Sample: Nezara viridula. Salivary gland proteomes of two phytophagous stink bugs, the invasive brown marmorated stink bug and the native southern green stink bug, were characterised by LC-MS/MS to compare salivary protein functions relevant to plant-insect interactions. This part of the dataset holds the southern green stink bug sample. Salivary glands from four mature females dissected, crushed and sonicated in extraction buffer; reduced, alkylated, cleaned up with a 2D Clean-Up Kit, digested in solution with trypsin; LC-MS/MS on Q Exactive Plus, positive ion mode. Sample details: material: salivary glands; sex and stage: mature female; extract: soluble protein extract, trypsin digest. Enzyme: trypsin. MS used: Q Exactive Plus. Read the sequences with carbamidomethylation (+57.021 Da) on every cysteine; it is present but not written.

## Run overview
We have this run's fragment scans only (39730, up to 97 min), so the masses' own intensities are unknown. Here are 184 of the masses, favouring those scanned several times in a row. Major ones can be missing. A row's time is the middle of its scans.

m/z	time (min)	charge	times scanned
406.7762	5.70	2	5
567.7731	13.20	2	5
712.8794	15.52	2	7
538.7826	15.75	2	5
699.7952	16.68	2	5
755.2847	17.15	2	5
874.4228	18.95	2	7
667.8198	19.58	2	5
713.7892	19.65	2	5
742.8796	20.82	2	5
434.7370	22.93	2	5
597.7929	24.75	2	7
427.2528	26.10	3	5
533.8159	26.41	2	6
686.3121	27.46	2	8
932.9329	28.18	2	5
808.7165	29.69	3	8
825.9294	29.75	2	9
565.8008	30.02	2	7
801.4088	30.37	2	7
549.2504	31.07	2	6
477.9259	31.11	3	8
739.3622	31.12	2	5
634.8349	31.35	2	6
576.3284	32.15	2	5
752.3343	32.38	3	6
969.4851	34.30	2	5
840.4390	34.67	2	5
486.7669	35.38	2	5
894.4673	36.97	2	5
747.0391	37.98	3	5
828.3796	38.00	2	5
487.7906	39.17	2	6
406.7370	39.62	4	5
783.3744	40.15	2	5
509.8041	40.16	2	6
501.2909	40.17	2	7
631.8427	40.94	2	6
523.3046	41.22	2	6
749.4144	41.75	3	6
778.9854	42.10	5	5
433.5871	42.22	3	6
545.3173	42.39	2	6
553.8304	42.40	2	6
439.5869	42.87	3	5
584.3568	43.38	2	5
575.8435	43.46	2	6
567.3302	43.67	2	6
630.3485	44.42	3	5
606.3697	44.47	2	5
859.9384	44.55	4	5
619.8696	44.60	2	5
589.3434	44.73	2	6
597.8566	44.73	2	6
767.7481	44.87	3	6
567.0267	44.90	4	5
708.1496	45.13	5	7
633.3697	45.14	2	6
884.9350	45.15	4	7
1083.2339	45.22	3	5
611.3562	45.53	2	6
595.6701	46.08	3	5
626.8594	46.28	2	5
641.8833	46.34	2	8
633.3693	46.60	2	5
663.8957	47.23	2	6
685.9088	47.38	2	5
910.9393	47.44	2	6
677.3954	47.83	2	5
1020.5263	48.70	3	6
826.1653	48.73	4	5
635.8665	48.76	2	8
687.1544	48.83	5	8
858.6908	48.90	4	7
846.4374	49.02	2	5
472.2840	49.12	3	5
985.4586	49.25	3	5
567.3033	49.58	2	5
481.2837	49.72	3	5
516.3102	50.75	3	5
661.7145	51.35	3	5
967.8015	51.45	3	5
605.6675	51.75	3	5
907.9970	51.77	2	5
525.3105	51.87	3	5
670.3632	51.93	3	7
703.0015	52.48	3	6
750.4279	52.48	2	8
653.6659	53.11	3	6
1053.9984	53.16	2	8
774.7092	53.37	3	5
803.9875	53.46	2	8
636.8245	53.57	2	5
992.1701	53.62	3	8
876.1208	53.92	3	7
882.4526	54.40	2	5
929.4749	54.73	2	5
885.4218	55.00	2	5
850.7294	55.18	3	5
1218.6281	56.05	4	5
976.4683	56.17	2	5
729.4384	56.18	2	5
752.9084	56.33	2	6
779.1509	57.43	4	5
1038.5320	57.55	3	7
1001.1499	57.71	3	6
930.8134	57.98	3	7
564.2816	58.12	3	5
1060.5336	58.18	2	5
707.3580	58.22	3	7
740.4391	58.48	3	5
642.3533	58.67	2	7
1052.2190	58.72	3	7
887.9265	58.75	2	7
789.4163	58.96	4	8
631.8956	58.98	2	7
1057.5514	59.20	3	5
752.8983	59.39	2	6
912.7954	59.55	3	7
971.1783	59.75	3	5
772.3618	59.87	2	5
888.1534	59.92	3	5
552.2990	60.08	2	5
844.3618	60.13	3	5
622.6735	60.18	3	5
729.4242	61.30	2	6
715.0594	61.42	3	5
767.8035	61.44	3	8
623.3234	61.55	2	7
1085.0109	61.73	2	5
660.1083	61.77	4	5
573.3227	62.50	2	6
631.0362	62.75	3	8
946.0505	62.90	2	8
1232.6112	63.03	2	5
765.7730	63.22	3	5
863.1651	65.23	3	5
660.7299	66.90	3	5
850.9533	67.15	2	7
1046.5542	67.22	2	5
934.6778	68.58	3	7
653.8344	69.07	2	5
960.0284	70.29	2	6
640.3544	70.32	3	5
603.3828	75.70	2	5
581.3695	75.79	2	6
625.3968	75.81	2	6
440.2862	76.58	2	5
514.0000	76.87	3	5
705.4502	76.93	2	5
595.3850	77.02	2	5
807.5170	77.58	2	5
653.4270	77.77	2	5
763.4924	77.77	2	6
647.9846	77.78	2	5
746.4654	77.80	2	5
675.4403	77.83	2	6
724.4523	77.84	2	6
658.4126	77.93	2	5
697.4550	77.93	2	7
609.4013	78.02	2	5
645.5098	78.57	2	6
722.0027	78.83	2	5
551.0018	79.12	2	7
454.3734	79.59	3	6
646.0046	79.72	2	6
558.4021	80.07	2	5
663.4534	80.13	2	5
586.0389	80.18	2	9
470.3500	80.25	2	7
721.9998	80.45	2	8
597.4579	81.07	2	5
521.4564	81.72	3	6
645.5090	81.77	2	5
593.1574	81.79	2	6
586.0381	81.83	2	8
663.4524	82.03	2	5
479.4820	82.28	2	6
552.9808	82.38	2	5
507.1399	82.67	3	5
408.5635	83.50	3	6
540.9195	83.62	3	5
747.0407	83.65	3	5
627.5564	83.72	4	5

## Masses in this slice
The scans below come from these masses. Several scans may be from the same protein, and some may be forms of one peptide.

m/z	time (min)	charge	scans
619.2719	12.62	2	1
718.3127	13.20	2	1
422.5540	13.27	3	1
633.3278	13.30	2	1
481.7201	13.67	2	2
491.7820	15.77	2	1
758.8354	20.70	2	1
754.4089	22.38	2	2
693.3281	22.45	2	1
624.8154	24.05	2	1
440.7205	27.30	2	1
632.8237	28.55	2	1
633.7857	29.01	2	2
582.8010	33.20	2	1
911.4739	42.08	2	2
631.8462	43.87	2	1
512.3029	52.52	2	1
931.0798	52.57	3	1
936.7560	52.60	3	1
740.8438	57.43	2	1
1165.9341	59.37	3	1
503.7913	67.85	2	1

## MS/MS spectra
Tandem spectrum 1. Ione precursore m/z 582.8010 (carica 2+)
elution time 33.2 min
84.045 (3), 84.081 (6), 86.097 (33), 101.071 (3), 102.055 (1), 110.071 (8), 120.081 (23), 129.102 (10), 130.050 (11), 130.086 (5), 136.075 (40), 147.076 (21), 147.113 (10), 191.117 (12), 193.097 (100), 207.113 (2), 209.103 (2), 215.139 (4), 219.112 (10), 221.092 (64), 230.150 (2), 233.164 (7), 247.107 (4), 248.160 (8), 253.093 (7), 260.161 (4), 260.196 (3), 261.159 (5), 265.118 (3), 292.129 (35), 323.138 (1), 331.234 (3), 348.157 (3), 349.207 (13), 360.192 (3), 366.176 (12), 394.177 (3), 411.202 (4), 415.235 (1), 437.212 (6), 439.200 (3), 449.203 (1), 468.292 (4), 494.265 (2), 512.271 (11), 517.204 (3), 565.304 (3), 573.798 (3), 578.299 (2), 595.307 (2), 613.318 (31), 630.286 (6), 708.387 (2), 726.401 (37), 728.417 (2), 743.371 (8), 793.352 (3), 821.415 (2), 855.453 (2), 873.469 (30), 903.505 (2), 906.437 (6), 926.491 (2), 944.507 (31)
Peptide: GYAFITYTTK
ID confidence: 0.99
Protein: RRM domain-containing protein (NEZAVI_LOCUS9636, A0A9P0HDL2)
What each peak is:
147.113  y1
248.160  y2
349.207  y3
512.271  y4
613.318  y5
726.401  y6
873.469  y7
944.507  y8
221.092  b2
292.129  b3
439.200  b4
129.102  y1-H2O
130.086  y1-NH3
230.150  y2-H2O
494.265  y4-H2O
595.307  y5-H2O
708.387  y6-H2O
855.453  y7-H2O
926.491  y8-H2O
193.097  a2
411.202  a4
573.798  parent-H2O 2+
191.117  int. AF-CO
215.139  int. IT
219.112  int. AF
233.164  int. FI-CO
247.107  int. TY-H2O
261.159  int. FI
265.118  int. TY
84.081  Imm-K-NH3
86.097  Imm-L/I
120.081  Imm-F
136.075  Imm-Y

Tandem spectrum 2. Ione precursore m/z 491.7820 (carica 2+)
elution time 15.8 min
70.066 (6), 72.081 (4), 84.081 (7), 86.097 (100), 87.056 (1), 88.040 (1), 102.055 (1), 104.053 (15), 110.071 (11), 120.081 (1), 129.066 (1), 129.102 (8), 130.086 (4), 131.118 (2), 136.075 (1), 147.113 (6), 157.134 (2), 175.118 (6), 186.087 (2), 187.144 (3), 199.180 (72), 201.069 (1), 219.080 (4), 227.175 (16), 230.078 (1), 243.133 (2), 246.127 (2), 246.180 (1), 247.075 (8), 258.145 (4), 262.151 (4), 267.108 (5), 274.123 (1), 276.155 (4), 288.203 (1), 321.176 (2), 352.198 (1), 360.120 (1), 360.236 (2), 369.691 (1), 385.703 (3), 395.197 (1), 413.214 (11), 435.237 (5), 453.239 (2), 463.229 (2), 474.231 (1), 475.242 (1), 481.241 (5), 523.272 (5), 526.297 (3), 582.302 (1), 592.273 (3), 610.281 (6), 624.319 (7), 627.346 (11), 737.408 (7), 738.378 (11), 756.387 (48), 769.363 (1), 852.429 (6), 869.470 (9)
Peptide: LIETIHEK
ID confidence: 0.99
Protein: Casein kinase I isoform alpha (NEZAVI_LOCUS13471, A0A9P0MWP2)
What each peak is:
147.113  y1
276.155  y2
413.214  y3
526.297  y4
627.346  y5
756.387  y6
869.470  y7
435.237  y7 2+
227.175  b2
129.102  y1-H2O
130.086  y1-NH3
258.145  y2-H2O
738.378  y6-H2O
369.691  y6-H2O 2+
199.180  a2
243.133  int. IE
267.108  int. HE
352.198  int. TIH
481.241  int. ETIH
84.081  Imm-K-NH3
86.097  Imm-L/I
102.055  Imm-E
110.071  Imm-H

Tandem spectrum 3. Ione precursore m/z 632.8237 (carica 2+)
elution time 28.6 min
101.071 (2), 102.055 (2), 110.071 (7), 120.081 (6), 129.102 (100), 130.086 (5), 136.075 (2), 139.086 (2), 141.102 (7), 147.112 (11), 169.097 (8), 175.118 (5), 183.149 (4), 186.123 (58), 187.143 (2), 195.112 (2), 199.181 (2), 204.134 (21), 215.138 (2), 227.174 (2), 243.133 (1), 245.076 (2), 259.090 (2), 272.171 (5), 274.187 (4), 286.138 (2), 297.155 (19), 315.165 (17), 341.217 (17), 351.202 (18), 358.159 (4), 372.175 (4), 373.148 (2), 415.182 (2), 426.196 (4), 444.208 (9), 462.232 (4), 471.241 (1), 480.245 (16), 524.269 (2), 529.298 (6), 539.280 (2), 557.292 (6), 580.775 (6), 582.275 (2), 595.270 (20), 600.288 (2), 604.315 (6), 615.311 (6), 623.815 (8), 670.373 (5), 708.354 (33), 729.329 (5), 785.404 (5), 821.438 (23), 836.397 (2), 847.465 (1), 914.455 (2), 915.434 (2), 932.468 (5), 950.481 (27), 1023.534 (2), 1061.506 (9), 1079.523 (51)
Peptide: GKEEILDEFGK
ID confidence: 0.99
Protein: RRM domain-containing protein (NEZAVI_LOCUS9636, A0A9P0HDL2)
What each peak is:
147.112  y1
204.134  y2
351.202  y3
480.245  y4
595.270  y5
708.354  y6
821.438  y7
950.481  y8
1079.523  y9
604.315  y10 2+
186.123  b2
315.165  b3
444.208  b4
557.292  b5
670.373  b6
785.404  b7
1061.506  b9
129.102  y1-H2O
130.086  y1-NH3
462.232  y4-H2O
932.468  y8-H2O
169.097  b2-NH3
297.155  b3-H2O
426.196  b4-H2O
539.280  b5-H2O
529.298  a5
623.815  parent-H2O 2+
199.181  int. IL-CO
215.138  int. EI-CO
227.174  int. IL
243.133  int. EI
245.076  int. DE
259.090  int. EE
358.159  int. LDE
372.175  int. EEI
471.241  int. EILD
102.055  Imm-E
120.081  Imm-F

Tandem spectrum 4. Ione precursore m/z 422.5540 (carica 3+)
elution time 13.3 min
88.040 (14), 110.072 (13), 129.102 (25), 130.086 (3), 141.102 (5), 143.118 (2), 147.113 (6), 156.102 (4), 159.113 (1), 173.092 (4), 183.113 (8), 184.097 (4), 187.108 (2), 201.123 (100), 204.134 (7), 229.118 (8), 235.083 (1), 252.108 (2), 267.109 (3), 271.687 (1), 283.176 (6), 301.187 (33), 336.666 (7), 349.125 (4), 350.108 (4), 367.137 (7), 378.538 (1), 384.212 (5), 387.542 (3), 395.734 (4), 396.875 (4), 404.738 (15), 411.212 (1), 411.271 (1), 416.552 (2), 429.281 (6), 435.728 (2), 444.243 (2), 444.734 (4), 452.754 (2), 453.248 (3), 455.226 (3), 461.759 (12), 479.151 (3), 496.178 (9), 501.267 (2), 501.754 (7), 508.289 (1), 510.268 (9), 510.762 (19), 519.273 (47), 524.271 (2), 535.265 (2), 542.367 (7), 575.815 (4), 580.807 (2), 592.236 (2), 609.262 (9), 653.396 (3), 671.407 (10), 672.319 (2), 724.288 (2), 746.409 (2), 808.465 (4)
Peptide: DLDNHEIKPGK
ID confidence: 0.99
Protein: RRM domain-containing protein (NEZAVI_LOCUS9636, A0A9P0HDL2)
What each peak is:
147.113  y1
204.134  y2
301.187  y3
429.281  y4
542.367  y5
271.687  y5 2+
671.407  y6
808.465  y7
404.738  y7 2+
461.759  y8 2+
519.273  y9 2+
575.815  y10 2+
384.212  y10 3+
229.118  b2
724.288  b6
129.102  y1-H2O
130.086  y1-NH3
187.108  y2-NH3
283.176  y3-H2O
411.271  y4-H2O
653.396  y6-H2O
395.734  y7-H2O 2+
452.754  y8-H2O 2+
453.248  y8-NH3 2+
510.268  y9-H2O 2+
510.762  y9-NH3 2+
88.040  a1
201.123  a2
416.552  parent-H2O 3+
252.108  int. NH
267.109  int. HE
367.137  int. DNH
496.178  int. DNHE
508.289  int. HEIK
110.072  Imm-H

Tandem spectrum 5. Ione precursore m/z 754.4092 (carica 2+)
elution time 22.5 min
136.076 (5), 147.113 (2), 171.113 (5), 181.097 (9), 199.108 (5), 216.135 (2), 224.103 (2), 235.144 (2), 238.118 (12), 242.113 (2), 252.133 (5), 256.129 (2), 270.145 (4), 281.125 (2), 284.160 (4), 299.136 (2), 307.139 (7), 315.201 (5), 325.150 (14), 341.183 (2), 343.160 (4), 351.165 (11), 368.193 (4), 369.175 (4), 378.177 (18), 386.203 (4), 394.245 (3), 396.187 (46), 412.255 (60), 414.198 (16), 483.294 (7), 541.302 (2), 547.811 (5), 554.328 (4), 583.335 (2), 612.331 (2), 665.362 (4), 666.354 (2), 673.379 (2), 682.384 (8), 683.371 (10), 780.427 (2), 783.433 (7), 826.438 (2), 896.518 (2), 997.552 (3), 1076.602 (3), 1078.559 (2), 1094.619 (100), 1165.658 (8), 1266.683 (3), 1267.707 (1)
Peptide: SGPTAPTLTQAAPPAK
ID confidence: 0.99
Protein: RRM domain-containing protein (NEZAVI_LOCUS9636, A0A9P0HDL2)
What each peak is:
147.113  y1
315.201  y3
412.255  y4
483.294  y5
554.328  y6
682.384  y7
783.433  y8
896.518  y9
997.552  y10
1094.619  y11
547.811  y11 2+
1165.658  y12
583.335  y12 2+
1266.683  y13
242.113  b3
343.160  b4
414.198  b5
826.438  b9
394.245  y4-H2O
665.362  y7-NH3
1076.602  y11-H2O
673.379  y14-H2O 2+
224.103  b3-H2O
325.150  b4-H2O
396.187  b5-H2O
1078.559  b12-H2O
386.203  a5
171.113  int. PT-CO
181.097  int. PT-H2O
199.108  int. PT
238.118  int. GPT-H2O
252.133  int. PTA-H2O
256.129  int. GPT
270.145  int. PTA
368.193  int. QAAP
612.331  int. PTLTQA

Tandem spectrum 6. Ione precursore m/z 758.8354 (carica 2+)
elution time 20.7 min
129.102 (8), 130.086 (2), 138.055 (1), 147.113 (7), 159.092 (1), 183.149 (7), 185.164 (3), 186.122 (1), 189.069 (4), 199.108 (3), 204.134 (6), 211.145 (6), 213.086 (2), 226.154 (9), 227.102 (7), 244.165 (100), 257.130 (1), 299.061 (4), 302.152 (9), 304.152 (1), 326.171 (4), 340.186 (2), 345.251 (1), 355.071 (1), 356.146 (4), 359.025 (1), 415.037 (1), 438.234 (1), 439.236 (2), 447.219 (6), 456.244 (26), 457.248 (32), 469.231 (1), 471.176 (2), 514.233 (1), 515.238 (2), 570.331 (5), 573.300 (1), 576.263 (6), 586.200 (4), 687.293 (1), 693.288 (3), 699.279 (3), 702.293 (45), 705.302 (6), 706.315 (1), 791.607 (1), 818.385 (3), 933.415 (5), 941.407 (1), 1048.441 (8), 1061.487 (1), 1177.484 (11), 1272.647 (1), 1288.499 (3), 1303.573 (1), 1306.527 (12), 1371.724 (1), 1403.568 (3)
Peptide: LPEEDDIEEGGEGK
ID confidence: 0.99
Protein: PSP proline-rich domain-containing protein (NEZAVI_LOCUS9604, A0A9P0HEU2)
What each peak is:
147.113  y1
204.134  y2
447.219  y5
576.263  y6
705.302  y7
818.385  y8
933.415  y9
1048.441  y10
1177.484  y11
1306.527  y12
1403.568  y13
702.293  y13 2+
211.145  b2
340.186  b3
469.231  b4
699.279  b6
941.407  b8
129.102  y1-H2O
130.086  y1-NH3
186.122  y2-H2O
687.293  y7-H2O
693.288  y13-H2O 2+
183.149  a2
356.146  int. PEE
586.200  int. PEEDD

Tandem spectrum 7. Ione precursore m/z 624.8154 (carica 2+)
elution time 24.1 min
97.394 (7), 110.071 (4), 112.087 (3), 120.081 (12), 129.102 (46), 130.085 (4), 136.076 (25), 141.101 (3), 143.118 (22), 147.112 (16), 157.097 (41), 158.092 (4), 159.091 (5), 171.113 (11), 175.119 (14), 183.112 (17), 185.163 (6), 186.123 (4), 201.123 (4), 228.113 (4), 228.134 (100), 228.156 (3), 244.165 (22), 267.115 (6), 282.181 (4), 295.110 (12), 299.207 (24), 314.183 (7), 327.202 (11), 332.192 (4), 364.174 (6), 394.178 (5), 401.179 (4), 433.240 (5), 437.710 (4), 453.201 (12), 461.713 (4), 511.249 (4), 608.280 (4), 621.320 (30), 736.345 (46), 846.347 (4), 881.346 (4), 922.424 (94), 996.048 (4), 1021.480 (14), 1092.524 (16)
Peptide: GVAVWDSTTGQK
ID confidence: 0.99
Protein: F-box domain-containing protein (NEZAVI_LOCUS14574, A0A9P0MTK9)
What each peak is:
147.112  y1
332.192  y3
433.240  y4
621.320  y6
736.345  y7
922.424  y8
461.713  y8 2+
511.249  y9 2+
1092.524  y10
157.097  b2
228.134  b3
327.202  b4
130.085  y1-NH3
314.183  y3-H2O
453.201  y8-NH3 2+
129.102  a2
299.207  a4
143.118  int. VA-CO
171.113  int. VA
401.179  int. VWD
159.091  Imm-W

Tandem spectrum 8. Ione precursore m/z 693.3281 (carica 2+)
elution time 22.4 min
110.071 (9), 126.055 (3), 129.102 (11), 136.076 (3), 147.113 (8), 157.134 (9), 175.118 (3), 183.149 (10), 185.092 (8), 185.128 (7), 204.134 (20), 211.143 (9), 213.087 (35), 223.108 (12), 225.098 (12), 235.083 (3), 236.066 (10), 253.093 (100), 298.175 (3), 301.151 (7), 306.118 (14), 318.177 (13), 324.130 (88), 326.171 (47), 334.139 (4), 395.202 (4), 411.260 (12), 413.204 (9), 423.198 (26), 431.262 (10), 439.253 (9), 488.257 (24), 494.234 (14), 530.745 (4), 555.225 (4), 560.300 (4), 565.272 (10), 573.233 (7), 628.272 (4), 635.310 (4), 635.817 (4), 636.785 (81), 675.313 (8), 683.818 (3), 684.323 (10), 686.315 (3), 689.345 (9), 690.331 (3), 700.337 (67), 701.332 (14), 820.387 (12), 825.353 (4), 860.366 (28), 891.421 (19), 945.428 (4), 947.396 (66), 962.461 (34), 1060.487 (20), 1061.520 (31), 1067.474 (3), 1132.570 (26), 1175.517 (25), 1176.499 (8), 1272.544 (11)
Peptide: DHAVAAMEELNGK as its M+1 isotope
ID confidence: 0.90
Protein: RRM domain-containing protein (NEZAVI_LOCUS9636, A0A9P0HDL2)
What each peak is:
147.113  y1
204.134  y2
318.177  y3
431.262  y4
560.300  y5
689.345  y6
820.387  y7
891.421  y8
962.461  y9
1061.520  y10
1132.570  y11
635.310  y12 2+
253.093  b2
324.130  b3
423.198  b4
494.234  b5
565.272  b6
825.353  b8
1067.474  b10
129.102  y1-H2O
301.151  y3-NH3
945.428  y9-NH3
235.083  b2-H2O
306.118  b3-H2O
225.098  a2
395.202  a4
683.818  parent-H2O 2+
684.323  parent-NH3 2+
110.071  Imm-H
635.817  y12 2+ M+1

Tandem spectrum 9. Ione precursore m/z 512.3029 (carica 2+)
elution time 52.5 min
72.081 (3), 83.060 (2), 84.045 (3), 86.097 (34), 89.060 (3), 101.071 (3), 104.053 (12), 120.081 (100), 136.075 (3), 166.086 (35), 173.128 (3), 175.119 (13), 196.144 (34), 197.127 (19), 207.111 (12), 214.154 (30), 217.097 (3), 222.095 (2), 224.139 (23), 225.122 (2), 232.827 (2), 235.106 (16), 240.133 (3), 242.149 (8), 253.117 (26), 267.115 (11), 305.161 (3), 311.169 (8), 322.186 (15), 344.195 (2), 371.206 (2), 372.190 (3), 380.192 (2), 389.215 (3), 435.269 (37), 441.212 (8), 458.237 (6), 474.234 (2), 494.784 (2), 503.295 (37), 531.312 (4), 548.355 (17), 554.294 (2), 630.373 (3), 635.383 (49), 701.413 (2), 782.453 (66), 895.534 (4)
Peptide: QLFSILFR
ID confidence: 0.99
Protein: Casein kinase I isoform alpha (NEZAVI_LOCUS13471, A0A9P0MWP2)
What each peak is:
175.119  y1
322.186  y2
435.269  y3
548.355  y4
635.383  y5
782.453  y6
895.534  y7
242.149  b2
389.215  b3
305.161  y2-NH3
224.139  b2-H2O
225.122  b2-NH3
371.206  b3-H2O
372.190  b3-NH3
458.237  b4-H2O
101.071  a1
214.154  a2
503.295  parent-H2O 2+
207.111  int. FS-CO
217.097  int. FS-H2O
235.106  int. FS
84.045  Imm-Q-NH3
86.097  Imm-L/I
120.081  Imm-F

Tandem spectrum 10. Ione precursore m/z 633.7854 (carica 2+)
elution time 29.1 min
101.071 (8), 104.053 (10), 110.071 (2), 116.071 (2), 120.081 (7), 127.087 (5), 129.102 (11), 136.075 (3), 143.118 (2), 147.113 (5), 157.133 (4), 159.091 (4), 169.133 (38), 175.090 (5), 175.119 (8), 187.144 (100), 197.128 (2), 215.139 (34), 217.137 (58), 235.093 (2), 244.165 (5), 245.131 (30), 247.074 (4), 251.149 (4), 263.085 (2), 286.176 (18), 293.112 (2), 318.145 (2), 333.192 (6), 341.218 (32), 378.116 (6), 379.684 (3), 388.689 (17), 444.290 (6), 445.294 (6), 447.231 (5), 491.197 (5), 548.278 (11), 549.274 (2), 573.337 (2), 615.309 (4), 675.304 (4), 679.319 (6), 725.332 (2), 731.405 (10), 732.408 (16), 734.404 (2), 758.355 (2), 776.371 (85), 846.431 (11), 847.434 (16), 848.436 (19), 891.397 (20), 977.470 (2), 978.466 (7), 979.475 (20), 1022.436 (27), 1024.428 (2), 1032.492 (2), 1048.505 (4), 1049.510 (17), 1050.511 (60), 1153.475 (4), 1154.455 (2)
Peptide: LMMDPMTGTNR
ID confidence: 0.99
Protein: RRM domain-containing protein (NEZAVI_LOCUS9636, A0A9P0HDL2)
What each peak is:
175.119  y1
447.231  y4
548.278  y5
679.319  y6
776.371  y7
388.689  y7 2+
891.397  y8
1022.436  y9
1153.475  y10
245.131  b2
491.197  b4
758.355  y7-H2O
379.684  y7-H2O 2+
217.137  a2
378.116  int. MMD
104.053  Imm-M

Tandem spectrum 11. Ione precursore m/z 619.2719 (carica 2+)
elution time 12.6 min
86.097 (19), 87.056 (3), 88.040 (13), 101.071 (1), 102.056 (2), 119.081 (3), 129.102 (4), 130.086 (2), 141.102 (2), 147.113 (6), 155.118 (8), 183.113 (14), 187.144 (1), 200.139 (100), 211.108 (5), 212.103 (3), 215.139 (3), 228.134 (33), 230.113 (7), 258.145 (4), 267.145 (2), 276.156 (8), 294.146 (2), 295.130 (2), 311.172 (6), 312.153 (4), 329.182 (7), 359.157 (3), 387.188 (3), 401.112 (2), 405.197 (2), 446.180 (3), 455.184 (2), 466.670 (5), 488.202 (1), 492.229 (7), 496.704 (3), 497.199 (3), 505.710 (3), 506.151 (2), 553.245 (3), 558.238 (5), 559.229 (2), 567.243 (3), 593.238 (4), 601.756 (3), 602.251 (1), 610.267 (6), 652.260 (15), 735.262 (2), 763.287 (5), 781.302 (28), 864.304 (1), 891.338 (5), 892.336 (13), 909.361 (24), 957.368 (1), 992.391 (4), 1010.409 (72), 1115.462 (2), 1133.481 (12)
Peptide: NLTQECSEEK
ID confidence: 0.99
Protein: RRM domain-containing protein (NEZAVI_LOCUS9636, A0A9P0HDL2)
What each peak is:
147.113  y1
276.156  y2
405.197  y3
492.229  y4
652.260  y5
781.302  y6
909.361  y7
455.184  y7 2+
1010.409  y8
505.710  y8 2+
228.134  b2
329.182  b3
129.102  y1-H2O
130.086  y1-NH3
258.145  y2-H2O
387.188  y3-H2O
763.287  y6-H2O
892.336  y7-NH3
446.180  y7-H2O 2+
992.391  y8-H2O
496.704  y8-H2O 2+
497.199  y8-NH3 2+
553.245  y9-H2O 2+
211.108  b2-NH3
311.172  b3-H2O
312.153  b3-NH3
87.056  a1
200.139  a2
610.267  parent-H2O 2+
187.144  int. LT-CO
212.103  int. TQ-H2O
215.139  int. LT
230.113  int. TQ
359.157  int. TQE
86.097  Imm-L/I
101.071  Imm-Q
102.056  Imm-E

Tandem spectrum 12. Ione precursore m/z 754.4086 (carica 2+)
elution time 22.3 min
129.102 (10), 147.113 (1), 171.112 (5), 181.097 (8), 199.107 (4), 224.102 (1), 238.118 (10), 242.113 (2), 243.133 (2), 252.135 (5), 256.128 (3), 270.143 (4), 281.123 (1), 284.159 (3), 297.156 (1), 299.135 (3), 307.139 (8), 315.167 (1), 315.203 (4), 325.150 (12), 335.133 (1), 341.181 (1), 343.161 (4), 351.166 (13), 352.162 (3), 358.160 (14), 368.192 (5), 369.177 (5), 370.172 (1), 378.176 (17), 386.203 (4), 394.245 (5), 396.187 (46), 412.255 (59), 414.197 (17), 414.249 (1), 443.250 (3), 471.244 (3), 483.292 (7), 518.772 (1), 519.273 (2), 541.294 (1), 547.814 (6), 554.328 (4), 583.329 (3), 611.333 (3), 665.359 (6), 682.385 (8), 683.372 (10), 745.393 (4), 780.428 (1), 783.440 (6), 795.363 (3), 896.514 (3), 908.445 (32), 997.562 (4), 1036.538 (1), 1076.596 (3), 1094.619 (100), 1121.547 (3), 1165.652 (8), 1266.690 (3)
The same precursor as scan 5 and at about the same time. The peaks in common include that scan's y8, y9, y10, y11, y11 2+, y12, y12 2+ and y13.
Peptide: SGPTAPTLTQAAPPAK
ID confidence: 0.99
Protein: RRM domain-containing protein (NEZAVI_LOCUS9636, A0A9P0HDL2)
What each peak is:
147.113  y1
315.203  y3
412.255  y4
483.292  y5
554.328  y6
682.385  y7
783.440  y8
896.514  y9
997.562  y10
1094.619  y11
547.814  y11 2+
1165.652  y12
583.329  y12 2+
1266.690  y13
242.113  b3
343.161  b4
414.197  b5
129.102  y1-H2O
394.245  y4-H2O
665.359  y7-NH3
1076.596  y11-H2O
224.102  b3-H2O
325.150  b4-H2O
396.187  b5-H2O
315.167  a4
386.203  a5
745.393  parent-H2O 2+
171.112  int. PT-CO
181.097  int. PT-H2O
199.107  int. PT
238.118  int. GPT-H2O
252.135  int. PTA-H2O
256.128  int. GPT
270.143  int. PTA
368.192  int. QAAP
541.294  int. PTLTQ

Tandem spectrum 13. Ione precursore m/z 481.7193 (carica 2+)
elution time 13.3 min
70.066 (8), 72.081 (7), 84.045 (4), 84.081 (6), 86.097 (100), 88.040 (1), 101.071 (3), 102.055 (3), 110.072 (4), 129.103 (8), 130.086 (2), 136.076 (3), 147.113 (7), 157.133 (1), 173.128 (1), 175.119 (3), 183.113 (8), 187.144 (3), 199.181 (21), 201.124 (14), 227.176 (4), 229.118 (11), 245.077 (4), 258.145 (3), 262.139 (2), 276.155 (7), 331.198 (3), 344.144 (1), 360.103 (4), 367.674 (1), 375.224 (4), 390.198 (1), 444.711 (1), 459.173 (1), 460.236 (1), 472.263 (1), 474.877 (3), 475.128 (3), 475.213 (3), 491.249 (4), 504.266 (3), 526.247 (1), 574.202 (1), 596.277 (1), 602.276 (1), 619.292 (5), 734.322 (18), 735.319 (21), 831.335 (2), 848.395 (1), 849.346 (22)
Peptide: LDDDEVEK
ID confidence: 0.99
Protein: PSP proline-rich domain-containing protein (NEZAVI_LOCUS9604, A0A9P0HEU2)
What each peak is:
147.113  y1
276.155  y2
375.224  y3
504.266  y4
619.292  y5
734.322  y6
849.346  y7
229.118  b2
344.144  b3
459.173  b4
129.103  y1-H2O
130.086  y1-NH3
258.145  y2-H2O
831.335  y7-H2O
201.124  a2
245.077  int. DE
360.103  int. DDE
475.128  int. DDDE
72.081  Imm-V
84.045  Imm-E-H2O
84.081  Imm-K-NH3
86.097  Imm-L/I
88.040  Imm-D
102.055  Imm-E
Probably mixed in: LIDETQDK (2+), giving b2 227.176, y2 262.139, y3 390.198, y4 491.249, y6 735.319, y7 848.395

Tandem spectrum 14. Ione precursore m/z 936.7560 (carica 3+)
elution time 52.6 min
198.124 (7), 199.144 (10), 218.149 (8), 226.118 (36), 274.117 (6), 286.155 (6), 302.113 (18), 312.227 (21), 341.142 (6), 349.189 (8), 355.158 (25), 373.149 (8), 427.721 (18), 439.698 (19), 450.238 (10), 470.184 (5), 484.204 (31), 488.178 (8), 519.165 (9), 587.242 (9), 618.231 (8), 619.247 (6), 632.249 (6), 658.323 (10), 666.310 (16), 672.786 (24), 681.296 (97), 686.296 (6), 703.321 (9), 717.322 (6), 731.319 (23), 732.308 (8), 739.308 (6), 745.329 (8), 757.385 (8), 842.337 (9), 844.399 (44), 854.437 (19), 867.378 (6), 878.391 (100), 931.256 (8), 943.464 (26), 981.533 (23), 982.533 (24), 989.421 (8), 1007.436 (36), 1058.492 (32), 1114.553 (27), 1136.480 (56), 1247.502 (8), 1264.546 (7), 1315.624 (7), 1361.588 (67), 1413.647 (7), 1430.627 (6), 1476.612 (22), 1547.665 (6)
Peptide: VWGCDIIVDW(ox)ADPQEEPDSETMAK as its M+1 isotope
ID confidence: 0.75
Runners-up: none of these (0.25)
Protein: RRM domain-containing protein (NEZAVI_LOCUS9636, A0A9P0HDL2), if the peptide is right
What each peak is:
218.149  y2
349.189  y3
450.238  y4
666.310  y6
878.391  y8
439.698  y8 2+
1007.436  y9
1136.480  y10
1264.546  y11
1361.588  y12
681.296  y12 2+
1476.612  y13
1547.665  y14
286.155  b2
618.231  b5
731.319  b6
844.399  b7
943.464  b8
1058.492  b9
989.421  y9-H2O
1247.502  y11-NH3
672.786  y12-NH3 2+
703.321  a6
198.124  int. PQ-CO
226.118  int. PQ
274.117  int. W(ox)A
341.142  int. DPQ
355.158  int. PQE
470.184  int. DPQE
484.204  int. PQEE
519.165  int. WGCD

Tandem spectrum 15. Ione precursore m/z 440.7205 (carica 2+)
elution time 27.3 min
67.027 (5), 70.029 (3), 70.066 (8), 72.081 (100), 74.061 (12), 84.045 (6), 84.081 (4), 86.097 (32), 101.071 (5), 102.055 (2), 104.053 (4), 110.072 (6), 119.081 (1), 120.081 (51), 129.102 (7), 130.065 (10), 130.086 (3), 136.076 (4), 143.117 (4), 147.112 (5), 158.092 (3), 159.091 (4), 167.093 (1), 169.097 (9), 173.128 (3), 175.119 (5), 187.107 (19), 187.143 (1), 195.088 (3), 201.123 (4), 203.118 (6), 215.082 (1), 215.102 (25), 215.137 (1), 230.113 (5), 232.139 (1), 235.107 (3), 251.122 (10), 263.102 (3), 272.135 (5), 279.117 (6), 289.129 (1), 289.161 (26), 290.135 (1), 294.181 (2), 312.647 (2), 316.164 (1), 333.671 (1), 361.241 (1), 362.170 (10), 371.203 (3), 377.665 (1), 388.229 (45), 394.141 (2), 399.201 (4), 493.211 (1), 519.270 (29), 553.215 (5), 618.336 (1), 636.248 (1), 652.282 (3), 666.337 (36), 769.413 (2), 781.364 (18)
Peptide: VDFMVGGR
ID confidence: 0.99
Protein: Casein kinase I isoform alpha (NEZAVI_LOCUS13471, A0A9P0MWP2)
What each peak is:
175.119  y1
232.139  y2
289.161  y3
388.229  y4
519.270  y5
666.337  y6
333.671  y6 2+
781.364  y7
215.102  b2
362.170  b3
493.211  b4
158.092  y1-NH3
272.135  y3-NH3
371.203  y4-NH3
187.107  a2
235.107  int. DF-CO
251.122  int. FM-CO
263.102  int. DF
279.117  int. FM
394.141  int. DFM
72.081  Imm-V
104.053  Imm-M
120.081  Imm-F

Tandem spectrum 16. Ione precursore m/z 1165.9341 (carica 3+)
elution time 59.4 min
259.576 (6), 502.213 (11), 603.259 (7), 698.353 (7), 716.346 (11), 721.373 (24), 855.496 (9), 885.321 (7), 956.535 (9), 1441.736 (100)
Peptide: DDTGLITPSEGLITPSGITSVPAGMETPDIIELR
ID confidence: 0.60
Runners-up: none of these (0.40)
Protein: PSP proline-rich domain-containing protein (NEZAVI_LOCUS9604, A0A9P0HEU2), if the peptide is right
What each peak is:
855.496  y7
956.535  y8
1441.736  y13
721.373  y13 2+
502.213  b5
716.346  b7

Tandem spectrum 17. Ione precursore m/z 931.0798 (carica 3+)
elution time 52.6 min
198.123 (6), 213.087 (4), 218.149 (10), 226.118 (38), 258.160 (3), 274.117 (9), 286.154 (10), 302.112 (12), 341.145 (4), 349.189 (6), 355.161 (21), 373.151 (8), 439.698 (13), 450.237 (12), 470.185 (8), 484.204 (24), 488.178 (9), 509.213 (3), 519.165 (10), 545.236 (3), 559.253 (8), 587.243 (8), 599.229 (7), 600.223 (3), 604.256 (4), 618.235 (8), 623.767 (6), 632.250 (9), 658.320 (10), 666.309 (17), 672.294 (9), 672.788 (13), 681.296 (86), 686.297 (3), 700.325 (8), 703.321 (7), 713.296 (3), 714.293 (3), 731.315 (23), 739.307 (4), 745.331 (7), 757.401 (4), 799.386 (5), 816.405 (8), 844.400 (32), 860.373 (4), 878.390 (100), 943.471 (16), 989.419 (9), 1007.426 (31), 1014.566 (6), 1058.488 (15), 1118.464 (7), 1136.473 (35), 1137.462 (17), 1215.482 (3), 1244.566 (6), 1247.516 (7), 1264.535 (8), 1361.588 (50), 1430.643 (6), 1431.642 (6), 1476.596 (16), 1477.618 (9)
Peptide: VWGCDIIVDWADPQEEPDSETMAK
ID confidence: 0.99
Protein: RRM domain-containing protein (NEZAVI_LOCUS9636, A0A9P0HDL2)
What each peak is:
218.149  y2
349.189  y3
450.237  y4
666.309  y6
878.390  y8
439.698  y8 2+
1007.426  y9
1136.473  y10
1264.535  y11
1361.588  y12
681.296  y12 2+
1476.596  y13
286.154  b2
618.235  b5
731.315  b6
844.400  b7
943.471  b8
1058.488  b9
1244.566  b10
1430.643  b12
860.373  y8-H2O
989.419  y9-H2O
1118.464  y10-H2O
1247.516  y11-NH3
623.767  y11-H2O 2+
672.294  y12-H2O 2+
672.788  y12-NH3 2+
600.223  b5-H2O
258.160  a2
703.321  a6
816.405  a7
198.123  int. PQ-CO
213.087  int. DP
226.118  int. PQ
274.117  int. DW-CO
302.112  int. DW
341.145  int. DPQ
355.161  int. PQE
373.151  int. DWA
470.185  int. DPQE
484.204  int. PQEE
488.178  int. DWAD
519.165  int. WGCD
1431.642  b12 M+1

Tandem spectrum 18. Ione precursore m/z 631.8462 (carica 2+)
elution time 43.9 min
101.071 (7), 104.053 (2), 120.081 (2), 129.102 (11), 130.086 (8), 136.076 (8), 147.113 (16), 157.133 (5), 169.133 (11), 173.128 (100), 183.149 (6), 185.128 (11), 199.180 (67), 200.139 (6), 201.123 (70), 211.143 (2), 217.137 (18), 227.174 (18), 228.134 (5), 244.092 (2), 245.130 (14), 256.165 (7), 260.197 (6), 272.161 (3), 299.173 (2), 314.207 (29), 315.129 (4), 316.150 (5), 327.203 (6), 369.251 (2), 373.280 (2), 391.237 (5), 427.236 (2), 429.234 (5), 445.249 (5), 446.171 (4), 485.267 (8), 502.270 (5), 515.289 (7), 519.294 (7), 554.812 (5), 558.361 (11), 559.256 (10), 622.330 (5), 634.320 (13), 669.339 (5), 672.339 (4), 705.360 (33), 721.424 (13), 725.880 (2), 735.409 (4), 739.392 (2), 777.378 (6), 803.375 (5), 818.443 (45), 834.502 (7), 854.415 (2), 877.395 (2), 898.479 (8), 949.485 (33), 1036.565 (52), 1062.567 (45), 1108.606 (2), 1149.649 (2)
Peptide: TVLMLADQMIK
ID confidence: 0.99
Protein: Casein kinase I isoform alpha (NEZAVI_LOCUS13471, A0A9P0MWP2)
What each peak is:
147.113  y1
260.197  y2
391.237  y3
519.294  y4
634.320  y5
705.360  y6
818.443  y7
949.485  y8
1062.567  y9
201.123  b2
314.207  b3
445.249  b4
129.102  y1-H2O
130.086  y1-NH3
502.270  y4-NH3
427.236  b4-H2O
173.128  a2
157.133  int. LA-CO
185.128  int. LA
217.137  int. LM-CO
244.092  int. DQ
245.130  int. LM
315.129  int. ADQ
446.171  int. ADQM
101.071  Imm-Q
104.053  Imm-M
Probably mixed in: LISDLYGQLIK (2+), giving b2 227.174, y3 373.280, b4 429.234, y5 558.361, y6 721.424, y7 834.502, y9 1036.565, y10 1149.649

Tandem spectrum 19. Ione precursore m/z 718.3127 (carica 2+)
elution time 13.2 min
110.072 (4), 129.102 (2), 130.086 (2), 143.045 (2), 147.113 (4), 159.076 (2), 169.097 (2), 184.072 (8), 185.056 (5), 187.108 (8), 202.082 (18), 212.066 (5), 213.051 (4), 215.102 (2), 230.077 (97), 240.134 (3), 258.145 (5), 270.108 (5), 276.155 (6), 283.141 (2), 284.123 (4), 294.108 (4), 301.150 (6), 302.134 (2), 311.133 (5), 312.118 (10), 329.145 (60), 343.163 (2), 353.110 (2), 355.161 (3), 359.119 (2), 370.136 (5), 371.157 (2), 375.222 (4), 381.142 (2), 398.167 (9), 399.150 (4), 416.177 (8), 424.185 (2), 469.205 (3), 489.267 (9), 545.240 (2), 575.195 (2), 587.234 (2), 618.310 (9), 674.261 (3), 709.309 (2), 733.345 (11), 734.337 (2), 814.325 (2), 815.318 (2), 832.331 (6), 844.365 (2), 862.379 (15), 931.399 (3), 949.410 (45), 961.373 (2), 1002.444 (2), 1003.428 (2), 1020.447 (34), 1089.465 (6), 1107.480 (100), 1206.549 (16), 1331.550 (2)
Peptide: NDVSASEDENVEK
ID confidence: 0.99
Protein: RRM domain-containing protein (NEZAVI_LOCUS9636, A0A9P0HDL2)
What each peak is:
147.113  y1
276.155  y2
375.222  y3
489.267  y4
618.310  y5
862.379  y7
949.410  y8
1020.447  y9
1107.480  y10
1206.549  y11
230.077  b2
329.145  b3
416.177  b4
129.102  y1-H2O
130.086  y1-NH3
258.145  y2-H2O
844.365  y7-H2O
931.399  y8-H2O
1002.444  y9-H2O
1003.428  y9-NH3
1089.465  y10-H2O
545.240  y10-H2O 2+
212.066  b2-H2O
213.051  b2-NH3
311.133  b3-H2O
312.118  b3-NH3
398.167  b4-H2O
399.150  b4-NH3
469.205  b5-H2O
202.082  a2
301.150  a3
709.309  parent-H2O 2+
159.076  int. SA
169.097  int. VS-H2O
187.108  int. VS
215.102  int. DV
284.123  int. DVS-H2O
302.134  int. DVS
343.163  int. ENV
359.119  int. DEN

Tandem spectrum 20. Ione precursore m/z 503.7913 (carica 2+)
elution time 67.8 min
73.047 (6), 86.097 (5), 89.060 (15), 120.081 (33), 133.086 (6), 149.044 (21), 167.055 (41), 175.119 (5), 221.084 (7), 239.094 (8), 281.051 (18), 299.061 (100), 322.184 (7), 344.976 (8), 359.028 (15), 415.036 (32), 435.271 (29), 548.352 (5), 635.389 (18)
Compared with scan 9, the neutral mass is about 17.02 Da lighter. Shared peaks include that scan's y1, y2, y3, y4 and y5.
Peptide: (pyro)-QLFSILFR
ID confidence: 0.99
Protein: Casein kinase I isoform alpha (NEZAVI_LOCUS13471, A0A9P0MWP2)
What each peak is:
175.119  y1
322.184  y2
435.271  y3
548.352  y4
635.389  y5
86.097  Imm-L/I
120.081  Imm-F

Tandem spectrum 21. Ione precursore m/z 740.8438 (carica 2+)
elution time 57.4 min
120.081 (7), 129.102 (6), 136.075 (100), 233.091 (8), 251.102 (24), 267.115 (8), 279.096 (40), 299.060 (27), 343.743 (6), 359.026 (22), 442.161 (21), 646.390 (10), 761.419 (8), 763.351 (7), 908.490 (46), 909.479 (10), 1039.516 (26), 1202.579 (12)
Peptide: YDYMFDWSLLK
ID confidence: 0.99
Protein: Casein kinase I isoform alpha (NEZAVI_LOCUS13471, A0A9P0MWP2)
What each peak is:
646.390  y5
761.419  y6
908.490  y7
1039.516  y8
1202.579  y9
279.096  b2
442.161  b3
129.102  y1-H2O
251.102  a2
120.081  Imm-F
136.075  Imm-Y

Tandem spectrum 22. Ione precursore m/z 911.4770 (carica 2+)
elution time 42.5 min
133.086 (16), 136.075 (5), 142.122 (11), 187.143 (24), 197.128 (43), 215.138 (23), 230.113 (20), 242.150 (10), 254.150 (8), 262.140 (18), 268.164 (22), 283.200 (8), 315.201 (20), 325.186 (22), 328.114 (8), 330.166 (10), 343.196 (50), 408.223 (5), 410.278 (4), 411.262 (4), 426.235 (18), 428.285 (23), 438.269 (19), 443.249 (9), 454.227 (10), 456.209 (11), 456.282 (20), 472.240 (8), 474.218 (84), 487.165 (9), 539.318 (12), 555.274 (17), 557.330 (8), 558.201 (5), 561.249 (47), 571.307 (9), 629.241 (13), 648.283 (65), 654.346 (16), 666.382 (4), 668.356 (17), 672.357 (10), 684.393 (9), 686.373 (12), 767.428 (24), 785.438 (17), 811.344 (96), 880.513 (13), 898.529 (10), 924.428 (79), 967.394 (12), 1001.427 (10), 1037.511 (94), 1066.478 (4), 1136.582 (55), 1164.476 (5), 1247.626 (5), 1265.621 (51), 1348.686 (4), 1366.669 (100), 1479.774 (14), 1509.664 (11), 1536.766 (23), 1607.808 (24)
Peptide: LTAGLTEVIIYSSPDDK
ID confidence: 0.99
Protein: RRM domain-containing protein (NEZAVI_LOCUS9636, A0A9P0HDL2)
What each peak is:
262.140  y2
474.218  y4
561.249  y5
648.283  y6
811.344  y7
924.428  y8
1037.511  y9
1136.582  y10
1265.621  y11
1366.669  y12
1536.766  y14
1607.808  y15
215.138  b2
343.196  b4
456.282  b5
557.330  b6
686.373  b7
785.438  b8
898.529  b9
456.209  y4-H2O
197.128  b2-H2O
268.164  b3-H2O
325.186  b4-H2O
438.269  b5-H2O
539.318  b6-H2O
668.356  b7-H2O
767.428  b8-H2O
880.513  b9-H2O
187.143  a2
315.201  a4
428.285  a5
230.113  int. TAG
242.150  int. AGL
328.114  int. PDD
330.166  int. TEV
443.249  int. LTEV
136.075  Imm-Y

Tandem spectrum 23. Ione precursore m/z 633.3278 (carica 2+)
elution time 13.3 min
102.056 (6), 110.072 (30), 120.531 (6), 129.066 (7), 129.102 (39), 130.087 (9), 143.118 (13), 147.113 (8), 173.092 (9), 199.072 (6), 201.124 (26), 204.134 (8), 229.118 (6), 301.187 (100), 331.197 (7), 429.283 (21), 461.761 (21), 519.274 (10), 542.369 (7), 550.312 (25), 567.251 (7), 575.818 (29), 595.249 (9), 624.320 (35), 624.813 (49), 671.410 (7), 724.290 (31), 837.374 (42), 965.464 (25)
The same neutral mass as scan 4, in a different charge state and at about the same time. Shared peaks include scan 4's y2, y3, y4, y5, y6, y8 2+, y9 2+ and y10 2+.
Peptide: DLDNHEIKPGK
ID confidence: 0.99
Protein: RRM domain-containing protein (NEZAVI_LOCUS9636, A0A9P0HDL2)
What each peak is:
147.113  y1
204.134  y2
301.187  y3
429.283  y4
542.369  y5
671.410  y6
461.761  y8 2+
519.274  y9 2+
575.818  y10 2+
229.118  b2
595.249  b5
724.290  b6
837.374  b7
965.464  b8
129.102  y1-H2O
130.087  y1-NH3
201.124  a2
567.251  a5
624.320  parent-H2O 2+
624.813  parent-NH3 2+
102.056  Imm-E
110.072  Imm-H

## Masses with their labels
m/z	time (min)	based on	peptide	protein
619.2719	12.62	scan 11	NLTQECSEEK	RRM domain-containing protein (A0A9P0HDL2)
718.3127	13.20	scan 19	NDVSASEDENVEK	RRM domain-containing protein (A0A9P0HDL2)
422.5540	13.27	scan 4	DLDNHEIKPGK	RRM domain-containing protein (A0A9P0HDL2)
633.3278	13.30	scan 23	DLDNHEIKPGK	RRM domain-containing protein (A0A9P0HDL2)
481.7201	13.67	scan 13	LDDDEVEK	PSP proline-rich domain-containing protein (A0A9P0HEU2)
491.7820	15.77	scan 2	LIETIHEK	Casein kinase I isoform alpha (A0A9P0MWP2)
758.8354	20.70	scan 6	LPEEDDIEEGGEGK	PSP proline-rich domain-containing protein (A0A9P0HEU2)
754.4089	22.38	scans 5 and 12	SGPTAPTLTQAAPPAK	RRM domain-containing protein (A0A9P0HDL2)
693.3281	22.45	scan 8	DHAVAAMEELNGK as its M+1 isotope	RRM domain-containing protein (A0A9P0HDL2)
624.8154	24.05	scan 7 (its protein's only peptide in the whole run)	GVAVWDSTTGQK	F-box domain-containing protein (A0A9P0MTK9) (rests on one peptide)
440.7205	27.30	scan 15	VDFMVGGR	Casein kinase I isoform alpha (A0A9P0MWP2)
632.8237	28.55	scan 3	GKEEILDEFGK	RRM domain-containing protein (A0A9P0HDL2)
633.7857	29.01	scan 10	LMMDPMTGTNR	RRM domain-containing protein (A0A9P0HDL2)
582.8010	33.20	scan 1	GYAFITYTTK	RRM domain-containing protein (A0A9P0HDL2)
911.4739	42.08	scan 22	LTAGLTEVIIYSSPDDK	RRM domain-containing protein (A0A9P0HDL2)
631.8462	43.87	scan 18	TVLMLADQMIK	Casein kinase I isoform alpha (A0A9P0MWP2)
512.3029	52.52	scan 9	QLFSILFR	Casein kinase I isoform alpha (A0A9P0MWP2)
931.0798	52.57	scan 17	VWGCDIIVDWADPQEEPDSETMAK	RRM domain-containing protein (A0A9P0HDL2)
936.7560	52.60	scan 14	VWGCDIIVDW(ox)ADPQEEPDSETMAK as its M+1 isotope (uncertain)	RRM domain-containing protein (A0A9P0HDL2), if the peptide is right
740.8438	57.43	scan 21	YDYMFDWSLLK	Casein kinase I isoform alpha (A0A9P0MWP2)
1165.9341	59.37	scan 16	DDTGLITPSEGLITPSGITSVPAGMETPDIIELR (uncertain)	PSP proline-rich domain-containing protein (A0A9P0HEU2), if the peptide is right
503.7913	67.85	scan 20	(pyro)-QLFSILFR	Casein kinase I isoform alpha (A0A9P0MWP2)

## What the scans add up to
- Scans 1, 3, 4, 5, 8, 10, 11, 12, 17, 19, 22 and 23: 10 peptides of RRM domain-containing protein (NEZAVI_LOCUS9636, A0A9P0HDL2). These scans cover residues 12-24, 109-124, 198-218, 227-237, 260-287, 318-341, 349-358 and 387-399 of its 653 residues. Scan 14 may belong here too.
- Scans 2, 9, 15, 18, 20 and 21: 5 peptides of Casein kinase I isoform alpha (NEZAVI_LOCUS13471, A0A9P0MWP2). These scans cover residues 10-17, 113-131, 280-287 and 293-303 of its 341 residues.
- Scans 6 and 13: 2 peptides of PSP proline-rich domain-containing protein (NEZAVI_LOCUS9604, A0A9P0HEU2). These scans cover residues 573-586 and 842-849 of its 1041 residues. Scan 16 may belong here too.